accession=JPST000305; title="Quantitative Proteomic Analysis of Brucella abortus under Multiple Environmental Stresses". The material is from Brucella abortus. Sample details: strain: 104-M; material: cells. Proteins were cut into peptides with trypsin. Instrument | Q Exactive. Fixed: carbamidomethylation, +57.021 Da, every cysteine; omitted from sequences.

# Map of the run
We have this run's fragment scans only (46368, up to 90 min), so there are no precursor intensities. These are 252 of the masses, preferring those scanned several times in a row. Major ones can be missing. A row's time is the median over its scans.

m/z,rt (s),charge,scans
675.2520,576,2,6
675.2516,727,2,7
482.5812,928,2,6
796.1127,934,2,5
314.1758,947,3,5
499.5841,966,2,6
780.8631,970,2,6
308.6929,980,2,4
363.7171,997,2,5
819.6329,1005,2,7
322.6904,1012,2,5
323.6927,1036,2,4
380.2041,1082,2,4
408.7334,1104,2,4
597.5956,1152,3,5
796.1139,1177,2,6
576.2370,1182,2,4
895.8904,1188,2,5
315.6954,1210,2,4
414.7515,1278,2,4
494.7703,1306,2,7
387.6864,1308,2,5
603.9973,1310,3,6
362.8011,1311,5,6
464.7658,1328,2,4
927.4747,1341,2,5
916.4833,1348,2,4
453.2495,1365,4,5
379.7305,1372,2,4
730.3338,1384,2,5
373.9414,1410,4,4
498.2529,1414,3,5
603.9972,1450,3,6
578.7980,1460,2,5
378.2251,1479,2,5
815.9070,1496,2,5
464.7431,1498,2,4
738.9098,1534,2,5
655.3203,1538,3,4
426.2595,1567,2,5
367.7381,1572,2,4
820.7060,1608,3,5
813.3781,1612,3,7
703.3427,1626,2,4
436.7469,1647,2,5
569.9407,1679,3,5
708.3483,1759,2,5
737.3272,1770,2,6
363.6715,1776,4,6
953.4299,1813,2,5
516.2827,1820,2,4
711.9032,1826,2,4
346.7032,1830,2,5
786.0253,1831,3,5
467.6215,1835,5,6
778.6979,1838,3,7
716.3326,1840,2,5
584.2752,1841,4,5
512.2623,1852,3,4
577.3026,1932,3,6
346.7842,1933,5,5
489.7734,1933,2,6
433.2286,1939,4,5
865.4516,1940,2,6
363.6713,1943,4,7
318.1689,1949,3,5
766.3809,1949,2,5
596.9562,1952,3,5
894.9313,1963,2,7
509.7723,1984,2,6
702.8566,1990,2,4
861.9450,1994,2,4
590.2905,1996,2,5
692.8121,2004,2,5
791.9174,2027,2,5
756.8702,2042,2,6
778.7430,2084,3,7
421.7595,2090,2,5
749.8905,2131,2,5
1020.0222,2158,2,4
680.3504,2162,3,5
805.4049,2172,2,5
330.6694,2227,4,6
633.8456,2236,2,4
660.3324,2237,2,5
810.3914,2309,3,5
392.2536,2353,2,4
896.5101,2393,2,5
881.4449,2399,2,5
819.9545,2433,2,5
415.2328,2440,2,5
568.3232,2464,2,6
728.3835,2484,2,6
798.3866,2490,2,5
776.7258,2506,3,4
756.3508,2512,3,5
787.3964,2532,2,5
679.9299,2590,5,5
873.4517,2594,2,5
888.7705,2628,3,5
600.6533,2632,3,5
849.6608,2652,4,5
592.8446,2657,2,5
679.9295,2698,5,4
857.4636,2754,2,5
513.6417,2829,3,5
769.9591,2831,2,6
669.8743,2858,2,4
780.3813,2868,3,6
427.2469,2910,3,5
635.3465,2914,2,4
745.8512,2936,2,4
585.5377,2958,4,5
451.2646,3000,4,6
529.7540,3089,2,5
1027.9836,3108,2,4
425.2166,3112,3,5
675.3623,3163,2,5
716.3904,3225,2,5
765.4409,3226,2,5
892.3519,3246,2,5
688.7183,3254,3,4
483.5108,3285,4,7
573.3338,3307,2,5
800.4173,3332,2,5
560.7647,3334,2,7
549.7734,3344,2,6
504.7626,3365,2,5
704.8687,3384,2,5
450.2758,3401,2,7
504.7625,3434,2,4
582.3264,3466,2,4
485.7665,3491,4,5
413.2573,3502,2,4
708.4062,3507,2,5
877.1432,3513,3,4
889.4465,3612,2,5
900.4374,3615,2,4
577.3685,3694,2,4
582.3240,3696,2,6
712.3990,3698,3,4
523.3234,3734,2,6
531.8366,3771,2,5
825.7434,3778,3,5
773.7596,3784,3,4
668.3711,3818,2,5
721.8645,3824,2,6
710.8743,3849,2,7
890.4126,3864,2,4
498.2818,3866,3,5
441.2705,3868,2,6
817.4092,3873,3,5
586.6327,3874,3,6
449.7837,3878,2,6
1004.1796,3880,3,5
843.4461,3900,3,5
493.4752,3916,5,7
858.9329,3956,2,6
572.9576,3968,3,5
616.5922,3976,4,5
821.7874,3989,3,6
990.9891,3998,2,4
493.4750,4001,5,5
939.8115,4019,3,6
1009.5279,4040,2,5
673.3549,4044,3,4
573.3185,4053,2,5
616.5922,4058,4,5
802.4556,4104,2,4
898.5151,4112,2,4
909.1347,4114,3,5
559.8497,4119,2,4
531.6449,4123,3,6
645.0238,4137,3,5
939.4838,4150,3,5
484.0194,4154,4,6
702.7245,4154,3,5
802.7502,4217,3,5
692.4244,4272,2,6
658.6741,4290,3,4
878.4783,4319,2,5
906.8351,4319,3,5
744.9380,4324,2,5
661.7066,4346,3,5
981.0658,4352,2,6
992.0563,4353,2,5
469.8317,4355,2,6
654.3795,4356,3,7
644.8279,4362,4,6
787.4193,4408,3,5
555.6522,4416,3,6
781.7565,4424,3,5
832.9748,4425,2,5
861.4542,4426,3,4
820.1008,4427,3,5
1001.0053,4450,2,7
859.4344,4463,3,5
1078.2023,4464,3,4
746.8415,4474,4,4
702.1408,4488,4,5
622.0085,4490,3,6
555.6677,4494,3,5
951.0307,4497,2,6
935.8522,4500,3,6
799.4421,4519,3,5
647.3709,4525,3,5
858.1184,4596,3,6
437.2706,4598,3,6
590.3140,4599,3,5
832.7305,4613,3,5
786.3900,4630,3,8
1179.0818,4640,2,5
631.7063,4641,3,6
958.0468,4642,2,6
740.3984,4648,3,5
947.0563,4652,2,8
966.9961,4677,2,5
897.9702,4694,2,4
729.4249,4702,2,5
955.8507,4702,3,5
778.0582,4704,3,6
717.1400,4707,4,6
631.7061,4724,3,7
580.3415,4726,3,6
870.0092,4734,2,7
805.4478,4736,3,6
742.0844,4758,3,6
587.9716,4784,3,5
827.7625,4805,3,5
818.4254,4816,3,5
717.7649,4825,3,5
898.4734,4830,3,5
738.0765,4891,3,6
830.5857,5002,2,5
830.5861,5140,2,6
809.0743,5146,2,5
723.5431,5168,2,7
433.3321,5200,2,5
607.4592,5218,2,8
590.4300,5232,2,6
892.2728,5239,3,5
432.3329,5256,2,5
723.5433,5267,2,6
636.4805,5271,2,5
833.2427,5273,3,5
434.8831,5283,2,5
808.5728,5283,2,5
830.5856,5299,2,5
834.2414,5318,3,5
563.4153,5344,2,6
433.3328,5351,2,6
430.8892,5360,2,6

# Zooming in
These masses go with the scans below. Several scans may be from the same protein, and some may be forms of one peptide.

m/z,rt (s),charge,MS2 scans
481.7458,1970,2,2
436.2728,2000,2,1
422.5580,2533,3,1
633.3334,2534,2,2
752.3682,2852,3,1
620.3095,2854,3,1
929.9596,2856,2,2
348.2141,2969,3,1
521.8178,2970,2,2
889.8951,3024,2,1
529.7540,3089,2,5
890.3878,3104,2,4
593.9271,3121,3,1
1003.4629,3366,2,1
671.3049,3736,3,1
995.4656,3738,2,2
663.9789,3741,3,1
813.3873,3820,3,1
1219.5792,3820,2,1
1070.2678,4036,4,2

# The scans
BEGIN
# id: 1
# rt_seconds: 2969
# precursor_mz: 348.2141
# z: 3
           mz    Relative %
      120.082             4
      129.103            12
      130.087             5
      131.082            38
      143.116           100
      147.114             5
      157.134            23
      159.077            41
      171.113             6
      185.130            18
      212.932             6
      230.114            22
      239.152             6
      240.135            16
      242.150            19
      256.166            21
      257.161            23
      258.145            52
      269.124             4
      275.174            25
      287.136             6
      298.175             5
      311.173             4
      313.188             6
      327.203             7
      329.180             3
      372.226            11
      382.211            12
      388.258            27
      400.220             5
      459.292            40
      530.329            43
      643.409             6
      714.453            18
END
Assignments: y1-H2O (129.103), y1-NH3 (130.087), internal SA-CO (131.082), a2 (143.116), y1 (147.114), internal AL-CO (157.134), internal SA (159.077), b2 (171.113), internal AL (185.130), internal SAA (230.114), b3-H2O (240.135), internal IQ (242.150), internal AAL (256.166), y2-H2O (257.161), b3 (258.145), y2 (275.174), b4-H2O (311.173), internal AIQ (313.188), internal AALA (327.203), b4 (329.180), a5 (372.226), b5-H2O (382.211), y3 (388.258), b5 (400.220), y4 (459.292), y5 (530.329), y6 (643.409), y7 (714.453)
Possible peptides:
  GISAALAAIQK 99%
Source protein: Uncharacterized protein (BruAb1_0078, Q57FT8)

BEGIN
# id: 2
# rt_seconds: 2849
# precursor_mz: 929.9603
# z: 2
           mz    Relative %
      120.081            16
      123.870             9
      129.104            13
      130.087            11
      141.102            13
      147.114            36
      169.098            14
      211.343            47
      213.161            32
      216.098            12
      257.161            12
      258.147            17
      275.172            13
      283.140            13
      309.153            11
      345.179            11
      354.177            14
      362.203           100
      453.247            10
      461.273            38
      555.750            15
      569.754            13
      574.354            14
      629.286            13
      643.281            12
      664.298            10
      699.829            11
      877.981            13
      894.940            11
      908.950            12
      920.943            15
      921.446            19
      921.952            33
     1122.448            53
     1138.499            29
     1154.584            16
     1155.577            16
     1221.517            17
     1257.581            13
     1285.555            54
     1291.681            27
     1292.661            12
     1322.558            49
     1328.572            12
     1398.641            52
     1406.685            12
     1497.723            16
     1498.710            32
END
Assignments: imm F (120.081), y1-H2O (129.104), y1-NH3 (130.087), a2 (141.102), y1 (147.114), b2 (169.098), internal LV (213.161), internal SQ (216.098), y2-H2O (257.161), y2-NH3 (258.147), y2 (275.172), internal PAN (283.140), y3-NH3 (345.179), b4 (354.177), y3 (362.203), b5 (453.247), y4 (461.273), b11^2 (569.754), y5 (574.354), b12^2 (643.281), b13^2 (699.829), parent-H2O^2 (920.943), parent-NH3^2 (921.446), parent-NH3^2 iso1 (921.952), b11 (1138.499), y10 (1154.584), b12 (1285.555), b13 (1398.641), y12 (1406.685), b14 (1497.723)
Possible peptides:
  APANVDHGDNFFLVSQK 99%
Source protein: Uncharacterized protein (BruAb1_0078, Q57FT8)

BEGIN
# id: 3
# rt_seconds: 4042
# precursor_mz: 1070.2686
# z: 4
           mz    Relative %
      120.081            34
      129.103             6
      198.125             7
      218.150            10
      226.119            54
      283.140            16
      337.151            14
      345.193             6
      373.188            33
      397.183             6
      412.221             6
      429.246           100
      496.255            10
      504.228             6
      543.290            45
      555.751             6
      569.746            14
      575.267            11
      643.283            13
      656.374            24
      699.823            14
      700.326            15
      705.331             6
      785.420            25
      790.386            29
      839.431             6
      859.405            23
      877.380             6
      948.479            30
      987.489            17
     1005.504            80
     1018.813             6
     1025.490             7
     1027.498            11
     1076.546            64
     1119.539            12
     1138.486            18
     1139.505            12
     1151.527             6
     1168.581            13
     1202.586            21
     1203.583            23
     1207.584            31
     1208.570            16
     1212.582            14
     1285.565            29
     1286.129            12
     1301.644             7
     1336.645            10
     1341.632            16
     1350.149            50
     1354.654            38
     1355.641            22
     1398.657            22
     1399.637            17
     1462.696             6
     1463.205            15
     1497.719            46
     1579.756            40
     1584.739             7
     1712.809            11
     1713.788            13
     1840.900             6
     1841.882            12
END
Compared with scan 2, this peptide measures about 2419.14 Da heavier. Recurring here: that scan's b11, b11^2, b12, b12^2, b13, b13^2 and b14.
Assignments: imm F (120.081), y1-H2O (129.103), internal PQ-CO (198.125), y2 (218.150), internal PQ (226.119), internal PAN (283.140), b4-NH3 (337.151), internal PQF (373.188), internal PGQN (397.183), y4-NH3 (412.221), y4 (429.246), internal PGQNV (496.255), internal PQFM (504.228), y5 (543.290), b11^2 (569.746), internal PQFMA (575.267), b12^2 (643.283), y6 (656.374), b13^2 (699.823), b13^2 iso1 (700.326), b7 (705.331), y7 (785.420), y14^2 (790.386), b9 (877.380), y8 (948.479), y9-H2O (987.489), y9 (1005.504), y10 (1076.546), b11 (1138.486), b22^2 (1168.581), b23-NH3^2 (1203.583), y11 (1207.584), b12 (1285.565), y12-H2O (1336.645), b25-NH3^2 (1341.632), b25^2 (1350.149), y12 (1354.654), b13 (1398.657), b27^2 (1462.696), b27^2 iso1 (1463.205), b14 (1497.719), y14 (1579.756), b15 (1584.739), b16 (1712.809), b17 (1840.900)
Possible peptides:
  APANVDHGDNFFLVSQKPGQNVSFEPQFMAGYELNPNAK 99%
Source protein: Uncharacterized protein (BruAb1_0078, Q57FT8)

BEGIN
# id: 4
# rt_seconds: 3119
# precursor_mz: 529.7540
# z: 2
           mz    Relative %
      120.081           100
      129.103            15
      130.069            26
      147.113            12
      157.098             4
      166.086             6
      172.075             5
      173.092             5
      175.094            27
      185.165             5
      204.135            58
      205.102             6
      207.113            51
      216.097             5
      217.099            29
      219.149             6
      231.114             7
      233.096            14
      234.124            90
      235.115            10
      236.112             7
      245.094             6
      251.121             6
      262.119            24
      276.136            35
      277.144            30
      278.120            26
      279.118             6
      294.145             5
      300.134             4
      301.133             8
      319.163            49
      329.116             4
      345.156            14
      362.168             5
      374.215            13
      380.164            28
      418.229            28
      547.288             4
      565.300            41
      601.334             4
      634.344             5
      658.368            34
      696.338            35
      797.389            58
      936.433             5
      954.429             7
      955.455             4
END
Assignments: imm F (120.081), y1-H2O (129.103), y1 (147.113), y2 (204.135), internal TM-CO (205.102), internal TM (233.096), a2 (234.124), b2-NH3 (245.094), internal MF-CO (251.121), b2 (262.119), internal MF (279.118), y3 (319.163), b3-H2O (345.156), internal FTM (380.164), y4 (418.229), y5 (565.300), y6 (696.338), y7 (797.389)
Possible peptides:
  NFTMFVN(deam)GK 99%
Source protein: Uncharacterized protein (BruAb1_0078, Q57FT8)

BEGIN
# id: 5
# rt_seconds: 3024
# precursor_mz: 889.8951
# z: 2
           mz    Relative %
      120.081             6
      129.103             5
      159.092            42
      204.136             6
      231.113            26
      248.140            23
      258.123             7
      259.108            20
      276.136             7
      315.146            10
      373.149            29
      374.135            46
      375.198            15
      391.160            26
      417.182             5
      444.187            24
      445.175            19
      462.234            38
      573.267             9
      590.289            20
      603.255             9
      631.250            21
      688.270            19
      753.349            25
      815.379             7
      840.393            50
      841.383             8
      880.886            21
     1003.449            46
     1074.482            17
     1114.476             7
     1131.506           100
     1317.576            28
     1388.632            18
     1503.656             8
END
Assignments: imm F (120.081), y1-H2O (129.103), imm W (159.092), y2 (204.136), a2 (248.140), b2-H2O (258.123), b2-NH3 (259.108), b2 (276.136), internal AWG (315.146), b3-H2O (373.149), b3-NH3 (374.135), y4 (375.198), b3 (391.160), b4-H2O (444.187), b4-NH3 (445.175), y5 (462.234), y6-NH3 (573.267), y6 (590.289), b5-NH3 (631.250), b6-NH3 (688.270), y7 (753.349), y8 (840.393), parent-H2O^2 (880.886), y9 (1003.449), y10 (1074.482), y11-NH3 (1114.476), y11 (1131.506), b11 (1317.576), y13 (1388.632), y14 (1503.656)
Possible peptides:
  QFDAWGAYSYQSGNGK 99%
Source protein: Uncharacterized protein (BruAb1_0078, Q57FT8)

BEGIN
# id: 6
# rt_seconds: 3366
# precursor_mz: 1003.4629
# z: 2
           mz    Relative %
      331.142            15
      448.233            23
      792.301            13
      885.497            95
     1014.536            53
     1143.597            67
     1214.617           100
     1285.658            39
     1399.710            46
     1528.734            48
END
Assignments: b3 (331.142), y4 (448.233), b7 (792.301), y8 (885.497), y9 (1014.536), y10 (1143.597), y11 (1214.617), y12 (1285.658), y13 (1399.710), y14 (1528.734)
Possible peptides:
  SGWM(ox)ENAAEEPQLVAAMR 99%
Source protein: Uncharacterized protein (BruAb1_0078, Q57FT8)

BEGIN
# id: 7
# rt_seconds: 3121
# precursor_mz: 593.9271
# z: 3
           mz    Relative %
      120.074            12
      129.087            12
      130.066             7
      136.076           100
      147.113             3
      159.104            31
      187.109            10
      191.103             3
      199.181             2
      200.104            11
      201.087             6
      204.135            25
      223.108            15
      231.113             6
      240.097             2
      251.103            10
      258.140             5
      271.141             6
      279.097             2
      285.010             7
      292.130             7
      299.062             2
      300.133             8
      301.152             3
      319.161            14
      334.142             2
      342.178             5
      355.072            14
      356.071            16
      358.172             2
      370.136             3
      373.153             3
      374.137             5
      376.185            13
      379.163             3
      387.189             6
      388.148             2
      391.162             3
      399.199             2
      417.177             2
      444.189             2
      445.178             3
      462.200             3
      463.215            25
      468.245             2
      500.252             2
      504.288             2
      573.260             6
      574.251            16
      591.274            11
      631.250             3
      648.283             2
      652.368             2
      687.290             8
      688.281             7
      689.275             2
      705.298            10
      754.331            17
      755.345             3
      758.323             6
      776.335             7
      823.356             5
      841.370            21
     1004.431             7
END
Against scan 5, this peptide measures about 0.98 Da heavier. Shared peaks include scan 5's b3 and y2. Shifted by that mass: scan 5's y4 to 376.185, y5 to 463.215, y6 to 591.274, y7 to 754.331, y8 to 841.370.
Assignments: imm Y (136.076), y1 (147.113), y2-NH3 (187.109), y2 (204.135), y5-H2O^2 (223.108), internal YS (251.103), internal YQ (292.130), y3-H2O (301.152), y3 (319.161), internal FDA (334.142), y4-H2O (358.172), b3-H2O (373.153), b3-NH3 (374.137), y4 (376.185), internal SYQ (379.163), internal QSGN(deam) (388.148), b3 (391.162), b4-H2O (444.189), b4 (462.200), y5 (463.215), y6-H2O (573.260), y6-NH3 (574.251), y6 (591.274), b5-NH3 (631.250), b5 (648.283), b6-H2O (687.290), b6 (705.298), y7 (754.331), b7-H2O (758.323), b7 (776.335), y8-H2O (823.356), y8 (841.370), y9 (1004.431)
Possible peptides:
  QFDAWGAYSYQSGN(deam)GK 98%
Source protein: Uncharacterized protein (BruAb1_0078, Q57FT8)

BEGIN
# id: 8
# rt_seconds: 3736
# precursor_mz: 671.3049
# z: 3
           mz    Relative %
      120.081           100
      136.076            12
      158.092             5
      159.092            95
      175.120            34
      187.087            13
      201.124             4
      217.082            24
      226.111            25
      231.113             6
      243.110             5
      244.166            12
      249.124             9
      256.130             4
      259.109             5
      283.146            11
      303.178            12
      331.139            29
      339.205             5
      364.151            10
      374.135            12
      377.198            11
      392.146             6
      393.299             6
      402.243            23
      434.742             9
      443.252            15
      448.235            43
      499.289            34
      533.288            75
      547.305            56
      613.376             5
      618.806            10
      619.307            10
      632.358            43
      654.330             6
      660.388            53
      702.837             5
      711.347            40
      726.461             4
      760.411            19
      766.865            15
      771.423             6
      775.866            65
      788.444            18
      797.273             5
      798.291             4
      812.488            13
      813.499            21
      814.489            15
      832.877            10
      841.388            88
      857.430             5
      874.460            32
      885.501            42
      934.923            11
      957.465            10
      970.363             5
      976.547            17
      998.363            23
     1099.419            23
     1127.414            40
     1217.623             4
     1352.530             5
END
Compared with scan 6, this peptide measures about 5.98 Da heavier. Shared peaks include scan 6's b3, y4 and y8.
Assignments: y1-NH3 (158.092), imm W (159.092), y1 (175.120), b3 (331.139), internal PQL (339.205), y3 (377.198), y8-NH3^2 (434.742), y8^2 (443.252), y4 (448.235), y5 (547.305), y11^2 (618.806), y11^2 iso1 (619.307), y12^2 (654.330), y6 (660.388), y13-NH3^2 (702.837), y13^2 (711.347), y14-H2O^2 (766.865), y7-NH3 (771.423), y14^2 (775.866), y7 (788.444), y15-NH3^2 (832.877), y15^2 (841.388), y8 (885.501), b9 (998.363), a10 (1099.419), b10 (1127.414), b12 (1352.530)
Possible peptides:
  SGWMENAAEEPQLVAAMR + a sodium ion in place of a proton (+21.982 Da) (site open) 90%
Source protein: Uncharacterized protein (BruAb1_0078, Q57FT8)

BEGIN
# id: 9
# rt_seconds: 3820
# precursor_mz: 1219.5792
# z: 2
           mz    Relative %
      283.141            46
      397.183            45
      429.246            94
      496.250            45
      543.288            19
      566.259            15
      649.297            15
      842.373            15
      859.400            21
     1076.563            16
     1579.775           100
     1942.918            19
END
Relative to scan 3, the neutral mass is about 1839.90 Da lighter. Recurring here: scan 3's y4, y5 and y14.
Assignments: b3 (283.141), b4 (397.183), y4 (429.246), b5 (496.250), y5 (543.288), b6-NH3 (566.259), b8-NH3 (842.373), b8 (859.400), y14 (1579.775), y17 (1942.918)
Possible peptides:
  PGQNVSFEPQFMAGYELNPNAK 90%
Source protein: Uncharacterized protein (BruAb1_0078, Q57FT8)

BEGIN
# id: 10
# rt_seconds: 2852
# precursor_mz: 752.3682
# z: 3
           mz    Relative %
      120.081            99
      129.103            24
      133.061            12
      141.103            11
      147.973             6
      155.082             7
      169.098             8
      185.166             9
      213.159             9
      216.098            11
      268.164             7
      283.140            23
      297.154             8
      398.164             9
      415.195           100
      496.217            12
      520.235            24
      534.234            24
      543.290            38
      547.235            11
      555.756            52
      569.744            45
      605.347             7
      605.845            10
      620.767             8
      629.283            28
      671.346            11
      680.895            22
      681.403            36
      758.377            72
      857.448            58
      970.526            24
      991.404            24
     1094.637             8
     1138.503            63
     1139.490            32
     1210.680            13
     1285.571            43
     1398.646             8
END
Against scan 2, this peptide measures about 396.18 Da heavier. Recurring here: scan 2's b2, b11, b11^2, b12 and b13. Shifted by that mass: scan 2's y1 to 543.290 (y5 here), y2 to 671.346 (y6 here), y3 to 758.377 (y7 here), y4 to 857.448 (y8 here), y5 to 970.526 (y9 here).
Assignments: imm F (120.081), y1 (133.061), a2 (141.103), internal PG (155.082), b2 (169.098), internal LV-CO (185.166), internal LV (213.159), internal SQ (216.098), internal PAN (283.140), y4-NH3 (398.164), y4 (415.195), b10^2 (496.217), y5 (543.290), b11^2 (569.744), y6 (671.346), y7 (758.377), y8 (857.448), y9 (970.526), b10 (991.404), b11 (1138.503), b12 (1285.571), b13 (1398.646)
Possible peptides:
  APANVDHGDNFFLVSQKPGQN 99%
Source protein: Uncharacterized protein (BruAb1_0078, Q57FT8)

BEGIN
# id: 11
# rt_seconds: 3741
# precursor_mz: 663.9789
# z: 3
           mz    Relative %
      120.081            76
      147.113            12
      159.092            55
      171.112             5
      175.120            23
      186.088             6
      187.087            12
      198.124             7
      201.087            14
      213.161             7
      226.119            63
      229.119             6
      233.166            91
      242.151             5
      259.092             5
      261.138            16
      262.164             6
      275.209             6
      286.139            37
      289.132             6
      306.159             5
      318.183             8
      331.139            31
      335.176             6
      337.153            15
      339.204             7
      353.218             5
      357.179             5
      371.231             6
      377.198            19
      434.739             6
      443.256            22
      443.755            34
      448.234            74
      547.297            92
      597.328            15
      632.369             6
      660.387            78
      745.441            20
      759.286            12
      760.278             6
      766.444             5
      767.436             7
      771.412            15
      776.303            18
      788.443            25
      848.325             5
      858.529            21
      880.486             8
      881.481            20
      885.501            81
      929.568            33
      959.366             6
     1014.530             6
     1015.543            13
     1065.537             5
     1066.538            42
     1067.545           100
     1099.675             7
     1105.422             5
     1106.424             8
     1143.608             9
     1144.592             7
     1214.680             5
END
Against scan 6, this peptide measures about 16.00 Da lighter. Recurring here: that scan's b3, y4, y8 and y9. Shifted by that mass: that scan's b7 to 776.303.
Assignments: imm W (159.092), internal VA (171.112), y1 (175.120), internal NA (186.088), internal PQ-CO (198.124), internal AE (201.087), internal LV (213.161), internal PQ (226.119), internal QL (242.151), internal EE (259.092), y2-NH3 (289.132), y2 (306.159), b3 (331.139), internal PQL (339.204), y3 (377.198), y8-NH3^2 (434.739), y8^2 (443.256), y4 (448.234), y5 (547.297), y6 (660.387), b7-NH3 (759.286), y7-NH3 (771.412), b7 (776.303), y7 (788.443), y8 (885.501), b9-NH3 (959.366), y9 (1014.530), b10 (1105.422)
Possible peptides:
  SGWMENAAEEPQLVAAMR 99%
Source protein: Uncharacterized protein (BruAb1_0078, Q57FT8)
Likely interfering peptide: LDGLALLDEIKK (2+), giving y1 (147.113), b2 (229.119), y2 (275.209), b3 (286.139), y6 (745.441), y7 (858.529), y8 (929.568), y10 (1099.675)

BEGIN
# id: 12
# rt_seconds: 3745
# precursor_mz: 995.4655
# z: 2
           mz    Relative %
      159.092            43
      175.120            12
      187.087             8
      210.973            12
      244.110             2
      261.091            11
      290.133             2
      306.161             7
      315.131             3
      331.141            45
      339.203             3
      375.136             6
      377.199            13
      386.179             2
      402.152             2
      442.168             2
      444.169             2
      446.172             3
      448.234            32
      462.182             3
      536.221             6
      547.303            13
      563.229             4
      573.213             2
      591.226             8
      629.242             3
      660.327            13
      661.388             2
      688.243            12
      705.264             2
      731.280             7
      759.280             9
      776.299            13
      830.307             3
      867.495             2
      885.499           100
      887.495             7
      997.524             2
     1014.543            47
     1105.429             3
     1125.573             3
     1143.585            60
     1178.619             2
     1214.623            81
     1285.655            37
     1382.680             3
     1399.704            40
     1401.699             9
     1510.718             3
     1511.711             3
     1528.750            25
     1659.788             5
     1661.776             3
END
The same neutral mass as scan 11, in a different charge state and at about the same time. Shared peaks include scan 11's b10, y1, y2, y3, y4, y5, y8 and y9.
Assignments: imm W (159.092), y1 (175.120), internal GW (244.110), internal ME (261.091), y2 (306.161), internal ENA (315.131), b3 (331.141), internal PQL (339.203), internal MEN (375.136), y3 (377.199), b4-H2O (444.169), internal MENA (446.172), y4 (448.234), b4 (462.182), y5 (547.303), a5 (563.229), b5-H2O (573.213), b5 (591.226), b6-NH3 (688.243), b6 (705.264), b7-NH3 (759.280), b7 (776.299), y8 (885.499), y9-NH3 (997.524), y9 (1014.543), b10 (1105.429), y10-H2O (1125.573), y10 (1143.585), y11 (1214.623), y12 (1285.655), y13-NH3 (1382.680), y13 (1399.704), y14-NH3 (1511.711), y14 (1528.750), y15 (1659.788)
Possible peptides:
  SGWMENAAEEPQLVAAMR 99%
Source protein: Uncharacterized protein (BruAb1_0078, Q57FT8)

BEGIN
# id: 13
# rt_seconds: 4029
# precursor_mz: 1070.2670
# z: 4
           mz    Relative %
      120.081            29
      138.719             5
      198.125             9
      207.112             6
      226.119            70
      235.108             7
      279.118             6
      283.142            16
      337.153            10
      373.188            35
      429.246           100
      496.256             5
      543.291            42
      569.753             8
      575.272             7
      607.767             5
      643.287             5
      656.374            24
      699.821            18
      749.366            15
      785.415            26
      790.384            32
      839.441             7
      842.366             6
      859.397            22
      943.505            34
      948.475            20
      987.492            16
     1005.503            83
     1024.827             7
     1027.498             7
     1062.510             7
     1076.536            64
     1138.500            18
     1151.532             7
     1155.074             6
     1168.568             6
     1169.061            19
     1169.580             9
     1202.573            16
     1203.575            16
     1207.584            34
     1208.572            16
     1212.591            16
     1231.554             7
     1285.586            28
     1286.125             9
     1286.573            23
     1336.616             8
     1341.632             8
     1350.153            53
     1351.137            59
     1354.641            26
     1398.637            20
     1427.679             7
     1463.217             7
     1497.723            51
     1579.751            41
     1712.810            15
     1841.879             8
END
The same precursor as scan 3 and at about the same time. Shared peaks include that scan's y7, y8, y9, y10, y11, y12, y14 and y14^2.
Assignments: imm F (120.081), internal PQ-CO (198.125), internal SF-CO (207.112), internal PQ (226.119), internal SF (235.108), internal FM (279.118), internal PAN (283.142), b4-NH3 (337.153), internal PQF (373.188), y4 (429.246), internal PGQNV (496.256), y5 (543.291), b11^2 (569.753), b12^2 (643.287), y6 (656.374), b13^2 (699.821), b14^2 (749.366), y7 (785.415), y14^2 (790.384), y8 (948.475), y9-H2O (987.492), y9 (1005.503), y10 (1076.536), b11 (1138.500), b22^2 (1168.568), b23-NH3^2 (1203.575), y11 (1207.584), y12-H2O (1336.616), b25-NH3^2 (1341.632), b25^2 (1350.153), y12 (1354.641), b13 (1398.637), b14 (1497.723), y14 (1579.751), b16 (1712.810)
Possible peptides:
  APANVDHGDNFFLVSQKPGQNVSFEPQFMAGYELNPNAK 90%
Source protein: Uncharacterized protein (BruAb1_0078, Q57FT8)

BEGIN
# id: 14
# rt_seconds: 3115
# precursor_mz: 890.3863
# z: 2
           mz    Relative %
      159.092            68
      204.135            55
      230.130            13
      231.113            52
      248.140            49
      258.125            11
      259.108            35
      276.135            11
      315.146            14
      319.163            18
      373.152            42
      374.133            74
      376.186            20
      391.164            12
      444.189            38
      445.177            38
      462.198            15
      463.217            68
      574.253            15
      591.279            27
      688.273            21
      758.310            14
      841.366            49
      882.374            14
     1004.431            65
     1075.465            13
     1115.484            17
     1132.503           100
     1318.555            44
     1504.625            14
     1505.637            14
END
Same neutral mass as scan 7, in a different charge state and at about the same time. Shared peaks include scan 7's b4, y2, y3, y4, y5, y6, y8 and y9.
Assignments: imm W (159.092), y2 (204.135), a2 (248.140), b2-H2O (258.125), b2-NH3 (259.108), b2 (276.135), internal AWG (315.146), y3 (319.163), b3-H2O (373.152), b3-NH3 (374.133), y4 (376.186), b3 (391.164), b4-H2O (444.189), b4-NH3 (445.177), b4 (462.198), y5 (463.217), y6-NH3 (574.253), y6 (591.279), b6-NH3 (688.273), y8 (841.366), y9 (1004.431), y10 (1075.465), y11-NH3 (1115.484), y11 (1132.503), y12 (1318.555), y14 (1504.625), y14 iso1 (1505.637)
Possible peptides:
  QFDAWGAYSYQSGN(deam)GK 99%
Source protein: Uncharacterized protein (BruAb1_0078, Q57FT8)

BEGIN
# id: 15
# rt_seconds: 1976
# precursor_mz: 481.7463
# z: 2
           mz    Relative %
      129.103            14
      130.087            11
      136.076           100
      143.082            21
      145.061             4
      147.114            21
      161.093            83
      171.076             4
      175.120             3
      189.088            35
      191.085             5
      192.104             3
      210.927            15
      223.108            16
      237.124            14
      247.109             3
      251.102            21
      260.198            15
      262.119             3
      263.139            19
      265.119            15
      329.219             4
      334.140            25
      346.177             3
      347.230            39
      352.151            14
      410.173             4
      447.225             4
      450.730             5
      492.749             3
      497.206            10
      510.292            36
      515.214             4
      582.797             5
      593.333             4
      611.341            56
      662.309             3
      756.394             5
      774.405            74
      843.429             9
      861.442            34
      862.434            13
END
Assignments: y1-H2O (129.103), y1-NH3 (130.087), imm Y (136.076), y1 (147.114), a2 (161.093), b2-H2O (171.076), b2 (189.088), internal SY-CO (223.108), internal YT-CO (237.124), internal YT-H2O (247.109), internal SY (251.102), y2 (260.198), internal YT (265.119), y3-H2O (329.219), b3-H2O (334.140), y3 (347.230), b3 (352.151), y4 (510.292), internal SYTY (515.214), y5-H2O (593.333), y5 (611.341), y6-H2O (756.394), y6 (774.405), y7-H2O (843.429), y7 (861.442)
Possible peptides:
  TSYTYSLK 99%
Source protein: Uncharacterized protein (BruAb1_0078, Q57FT8)

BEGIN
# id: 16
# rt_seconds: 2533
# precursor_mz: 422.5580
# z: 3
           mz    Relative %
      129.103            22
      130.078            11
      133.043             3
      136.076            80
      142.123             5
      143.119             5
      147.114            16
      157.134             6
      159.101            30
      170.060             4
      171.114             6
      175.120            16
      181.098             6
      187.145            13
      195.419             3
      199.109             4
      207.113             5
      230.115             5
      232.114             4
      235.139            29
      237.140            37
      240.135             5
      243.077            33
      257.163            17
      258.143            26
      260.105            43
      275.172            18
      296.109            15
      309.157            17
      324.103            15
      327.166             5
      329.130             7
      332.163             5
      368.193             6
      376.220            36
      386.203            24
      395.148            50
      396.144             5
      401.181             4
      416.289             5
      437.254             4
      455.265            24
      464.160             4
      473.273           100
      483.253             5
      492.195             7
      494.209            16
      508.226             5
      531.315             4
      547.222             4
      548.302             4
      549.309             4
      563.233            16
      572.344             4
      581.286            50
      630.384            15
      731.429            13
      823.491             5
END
Assignments: y1-H2O (129.103), imm C(cam) (133.043), imm Y (136.076), y1 (147.114), internal PT-CO (171.114), internal PT-H2O (181.098), internal PT (199.109), internal TQ (230.115), a2 (232.114), y4^2 (237.140), y2-H2O (257.163), y2-NH3 (258.143), b2 (260.105), y2 (275.172), internal CY-CO (296.109), internal PTQ-H2O (309.157), internal CY (324.103), internal PTQ (327.166), y3 (376.220), y4-H2O (455.265), y4 (473.273), b4 (494.209), internal CYAL (508.226), y5 (572.344)
Possible peptides:
  VCYALSVPTQK 99%
Source protein: Uncharacterized protein (BruAb1_0078, Q57FT8)
Likely interfering peptide: LTVDGLVK (2+), giving y4 (416.289), y5 (531.315), y6 (630.384), y7 (731.429)

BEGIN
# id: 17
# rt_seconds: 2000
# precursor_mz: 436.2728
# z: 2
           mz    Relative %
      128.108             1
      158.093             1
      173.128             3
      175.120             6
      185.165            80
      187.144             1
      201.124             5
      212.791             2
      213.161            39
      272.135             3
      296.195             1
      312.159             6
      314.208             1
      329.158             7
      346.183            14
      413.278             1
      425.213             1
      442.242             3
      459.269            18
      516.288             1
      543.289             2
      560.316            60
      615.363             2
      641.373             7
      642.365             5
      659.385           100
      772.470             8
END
Assignments: y1-NH3 (158.093), internal VT-CO (173.128), y1 (175.120), a2 (185.165), internal VT (201.124), b2 (213.161), y2-NH3 (272.135), internal IVT (314.208), y3-NH3 (329.158), y3 (346.183), b4 (413.278), y4-NH3 (442.242), y4 (459.269), y5-NH3 (543.289), y5 (560.316), y6-H2O (641.373), y6-NH3 (642.365), y6 (659.385), y7 (772.470)
Possible peptides:
  VIVTIGNR 99%
Source protein: Uncharacterized protein (BruAb1_0078, Q57FT8)

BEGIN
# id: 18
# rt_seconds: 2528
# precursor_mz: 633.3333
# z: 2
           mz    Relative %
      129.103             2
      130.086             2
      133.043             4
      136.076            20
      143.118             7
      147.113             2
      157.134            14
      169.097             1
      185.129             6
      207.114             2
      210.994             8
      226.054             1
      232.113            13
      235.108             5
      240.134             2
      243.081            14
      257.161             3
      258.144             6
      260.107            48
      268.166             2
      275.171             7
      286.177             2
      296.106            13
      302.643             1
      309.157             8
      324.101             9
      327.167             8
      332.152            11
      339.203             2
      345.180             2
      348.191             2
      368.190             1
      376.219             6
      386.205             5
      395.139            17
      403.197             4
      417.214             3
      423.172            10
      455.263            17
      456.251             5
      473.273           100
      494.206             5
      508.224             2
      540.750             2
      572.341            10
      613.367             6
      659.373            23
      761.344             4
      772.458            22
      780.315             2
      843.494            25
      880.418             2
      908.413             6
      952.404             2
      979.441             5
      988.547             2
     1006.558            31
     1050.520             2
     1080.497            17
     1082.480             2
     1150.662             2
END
Same neutral mass as scan 16, in a different charge state and at about the same time. Shared peaks include that scan's b2, b4, y1, y2, y3, y4 and y5.
Assignments: y1-H2O (129.103), y1-NH3 (130.086), imm C(cam) (133.043), imm Y (136.076), y1 (147.113), internal AL-CO (157.134), internal AL (185.129), internal YA-CO (207.114), a2 (232.113), internal YA (235.108), y2-H2O (257.161), y2-NH3 (258.144), b2 (260.107), y2 (275.171), internal CY-CO (296.106), internal PTQ-H2O (309.157), internal CY (324.101), internal PTQ (327.167), internal YAL (348.191), y3 (376.219), internal CYA (395.139), b3 (423.172), y4-H2O (455.263), y4-NH3 (456.251), y4 (473.273), b4 (494.206), internal CYAL (508.224), y5 (572.341), y6 (659.373), y7 (772.458), y8 (843.494), y9-H2O (988.547), y9 (1006.558)
Possible peptides:
  VCYALSVPTQK 99%
Source protein: Uncharacterized protein (BruAb1_0078, Q57FT8)

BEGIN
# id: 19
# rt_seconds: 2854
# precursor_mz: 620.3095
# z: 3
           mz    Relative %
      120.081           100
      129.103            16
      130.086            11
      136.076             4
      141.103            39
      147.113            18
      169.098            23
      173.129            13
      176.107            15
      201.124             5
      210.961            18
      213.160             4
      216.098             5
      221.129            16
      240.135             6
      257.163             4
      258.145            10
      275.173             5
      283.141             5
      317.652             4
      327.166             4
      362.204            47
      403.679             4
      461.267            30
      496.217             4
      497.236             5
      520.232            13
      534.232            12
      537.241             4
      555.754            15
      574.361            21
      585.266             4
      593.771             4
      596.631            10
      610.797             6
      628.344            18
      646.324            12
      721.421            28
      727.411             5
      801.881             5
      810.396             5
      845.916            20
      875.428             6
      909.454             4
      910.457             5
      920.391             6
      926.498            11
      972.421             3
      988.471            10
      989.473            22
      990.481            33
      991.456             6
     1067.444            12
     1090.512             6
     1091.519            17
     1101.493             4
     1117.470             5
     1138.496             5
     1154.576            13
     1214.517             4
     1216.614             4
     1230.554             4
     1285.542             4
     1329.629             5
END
Same neutral mass as scan 2, at another charge and at about the same time. Shared peaks include that scan's b11, b12, y1, y2, y3, y4, y5 and y10.
Assignments: imm F (120.081), y1-H2O (129.103), y1-NH3 (130.086), a2 (141.103), y1 (147.113), b2 (169.098), internal LV (213.160), internal SQ (216.098), b3 (240.135), y2-H2O (257.163), y2-NH3 (258.145), y2 (275.173), internal PAN (283.141), y3 (362.204), y4 (461.267), b10^2 (496.217), internal PANVD (497.236), y5 (574.361), y16^3 (596.631), y11^2 (646.324), y6 (721.421), y14-NH3^2 (801.881), y14^2 (810.396), y15^2 (845.916), b11 (1138.496), y10 (1154.576), b12 (1285.542)
Possible peptides:
  APANVDHGDNFFLVSQK 99%
Source protein: Uncharacterized protein (BruAb1_0078, Q57FT8)

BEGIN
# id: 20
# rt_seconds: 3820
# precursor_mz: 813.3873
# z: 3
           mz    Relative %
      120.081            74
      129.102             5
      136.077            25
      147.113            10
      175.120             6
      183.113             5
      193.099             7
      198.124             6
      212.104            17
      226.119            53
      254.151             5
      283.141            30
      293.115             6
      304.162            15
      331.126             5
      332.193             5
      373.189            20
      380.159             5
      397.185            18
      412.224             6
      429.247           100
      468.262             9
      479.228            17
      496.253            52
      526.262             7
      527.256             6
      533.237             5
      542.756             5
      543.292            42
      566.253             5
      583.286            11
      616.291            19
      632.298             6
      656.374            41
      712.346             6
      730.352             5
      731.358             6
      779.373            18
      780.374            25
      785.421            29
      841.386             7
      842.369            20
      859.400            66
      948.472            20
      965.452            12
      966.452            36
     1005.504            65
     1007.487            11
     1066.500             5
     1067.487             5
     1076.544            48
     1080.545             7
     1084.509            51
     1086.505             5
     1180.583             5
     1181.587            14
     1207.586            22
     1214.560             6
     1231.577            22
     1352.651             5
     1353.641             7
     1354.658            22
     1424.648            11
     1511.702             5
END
Same neutral mass as scan 9, in a different charge state and at about the same time. Recurring here: scan 9's b3, b4, b5, b8, y4 and y5.
Assignments: imm F (120.081), y1-H2O (129.102), imm Y (136.077), y1 (147.113), internal PQ-CO (198.124), internal NP (212.104), internal PQ (226.119), b3 (283.141), internal YE (293.115), y3 (332.193), internal PQF (373.189), b4-NH3 (380.159), b4 (397.185), y4-NH3 (412.224), y4 (429.247), a5 (468.262), b5-NH3 (479.228), b5 (496.253), y5-NH3 (526.262), y5 (543.292), b6-NH3 (566.253), b6 (583.286), y6 (656.374), b7-H2O (712.346), b7 (730.352), y7 (785.421), b8-H2O (841.386), b8-NH3 (842.369), b8 (859.400), y8 (948.472), y9 (1005.504), b10-H2O (1066.500), b10-NH3 (1067.487), y10 (1076.544), b10 (1084.509), y11 (1207.586), b11-NH3 (1214.560), b11 (1231.577), y12 (1354.658)
Possible peptides:
  PGQNVSFEPQFMAGYELNPNAK 99%
Source protein: Uncharacterized protein (BruAb1_0078, Q57FT8)

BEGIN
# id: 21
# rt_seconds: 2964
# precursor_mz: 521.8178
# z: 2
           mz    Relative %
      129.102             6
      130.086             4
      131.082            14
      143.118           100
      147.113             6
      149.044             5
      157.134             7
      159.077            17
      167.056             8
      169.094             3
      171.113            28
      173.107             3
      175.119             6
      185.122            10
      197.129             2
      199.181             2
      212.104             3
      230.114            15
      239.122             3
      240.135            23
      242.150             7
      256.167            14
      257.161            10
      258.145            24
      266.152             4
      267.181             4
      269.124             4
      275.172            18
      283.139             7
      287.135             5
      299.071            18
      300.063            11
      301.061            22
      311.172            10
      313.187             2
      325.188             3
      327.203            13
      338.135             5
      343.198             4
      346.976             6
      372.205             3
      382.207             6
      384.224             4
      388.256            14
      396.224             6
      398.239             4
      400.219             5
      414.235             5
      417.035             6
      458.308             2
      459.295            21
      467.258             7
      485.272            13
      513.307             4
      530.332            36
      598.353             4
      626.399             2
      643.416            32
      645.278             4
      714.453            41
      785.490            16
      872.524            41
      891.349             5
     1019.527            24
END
The same neutral mass as scan 1, in a different charge state and at about the same time. The peaks in common include scan 1's b5, y1, y2, y3, y4, y5, y6 and y7.
Assignments: y1-H2O (129.102), y1-NH3 (130.086), internal SA-CO (131.082), a2 (143.118), y1 (147.113), internal SA (159.077), b2 (171.113), internal SAA-H2O (212.104), internal SAA (230.114), b3-H2O (240.135), internal IQ (242.150), internal AAL (256.167), y2-H2O (257.161), b3 (258.145), y2 (275.172), b4-H2O (311.172), internal AIQ (313.187), internal AALA (327.203), internal ISAA (343.198), b5-H2O (382.207), internal AAIQ (384.224), y3 (388.256), b5 (400.219), y4 (459.295), b6 (513.307), y5 (530.332), y6 (643.416), y7 (714.453), y8 (785.490), y9 (872.524)
Possible peptides:
  GISAALAAIQK 99%
Source protein: Uncharacterized protein (BruAb1_0078, Q57FT8)

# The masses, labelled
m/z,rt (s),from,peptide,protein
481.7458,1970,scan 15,TSYTYSLK,Uncharacterized protein (Q57FT8)
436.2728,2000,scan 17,VIVTIGNR,Uncharacterized protein (Q57FT8)
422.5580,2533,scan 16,VCYALSVPTQK,Uncharacterized protein (Q57FT8)
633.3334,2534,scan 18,VCYALSVPTQK,Uncharacterized protein (Q57FT8)
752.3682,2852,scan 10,APANVDHGDNFFLVSQKPGQN,Uncharacterized protein (Q57FT8)
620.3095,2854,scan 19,APANVDHGDNFFLVSQK,Uncharacterized protein (Q57FT8)
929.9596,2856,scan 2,APANVDHGDNFFLVSQK,Uncharacterized protein (Q57FT8)
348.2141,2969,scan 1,GISAALAAIQK,Uncharacterized protein (Q57FT8)
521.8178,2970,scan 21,GISAALAAIQK,Uncharacterized protein (Q57FT8)
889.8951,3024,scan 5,QFDAWGAYSYQSGNGK,Uncharacterized protein (Q57FT8)
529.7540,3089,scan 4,NFTMFVN(deam)GK,Uncharacterized protein (Q57FT8)
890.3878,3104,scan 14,QFDAWGAYSYQSGN(deam)GK,Uncharacterized protein (Q57FT8)
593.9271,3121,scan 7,QFDAWGAYSYQSGN(deam)GK,Uncharacterized protein (Q57FT8)
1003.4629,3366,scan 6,SGWM(ox)ENAAEEPQLVAAMR,Uncharacterized protein (Q57FT8)
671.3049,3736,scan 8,"SGWMENAAEEPQLVAAMR and a sodium ion in place of a proton (+21.982 Da), position not fixed by the fragments",Uncharacterized protein (Q57FT8)
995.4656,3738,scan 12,SGWMENAAEEPQLVAAMR,Uncharacterized protein (Q57FT8)
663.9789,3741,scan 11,SGWMENAAEEPQLVAAMR,Uncharacterized protein (Q57FT8)
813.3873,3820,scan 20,PGQNVSFEPQFMAGYELNPNAK,Uncharacterized protein (Q57FT8)
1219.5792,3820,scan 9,PGQNVSFEPQFMAGYELNPNAK,Uncharacterized protein (Q57FT8)
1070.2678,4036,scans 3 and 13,APANVDHGDNFFLVSQKPGQNVSFEPQFMAGYELNPNAK,Uncharacterized protein (Q57FT8)

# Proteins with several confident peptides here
- Scans 1, 2, 3, 4, 5, 6, 7, 8, 9, 10, 11, 12, 13, 14, 15, 16, 17, 18, 19, 20 and 21: 11 peptides of Uncharacterized protein (BruAb1_0078, Q57FT8). These scans cover residues 30-130 and 147-165 of its 167 residues.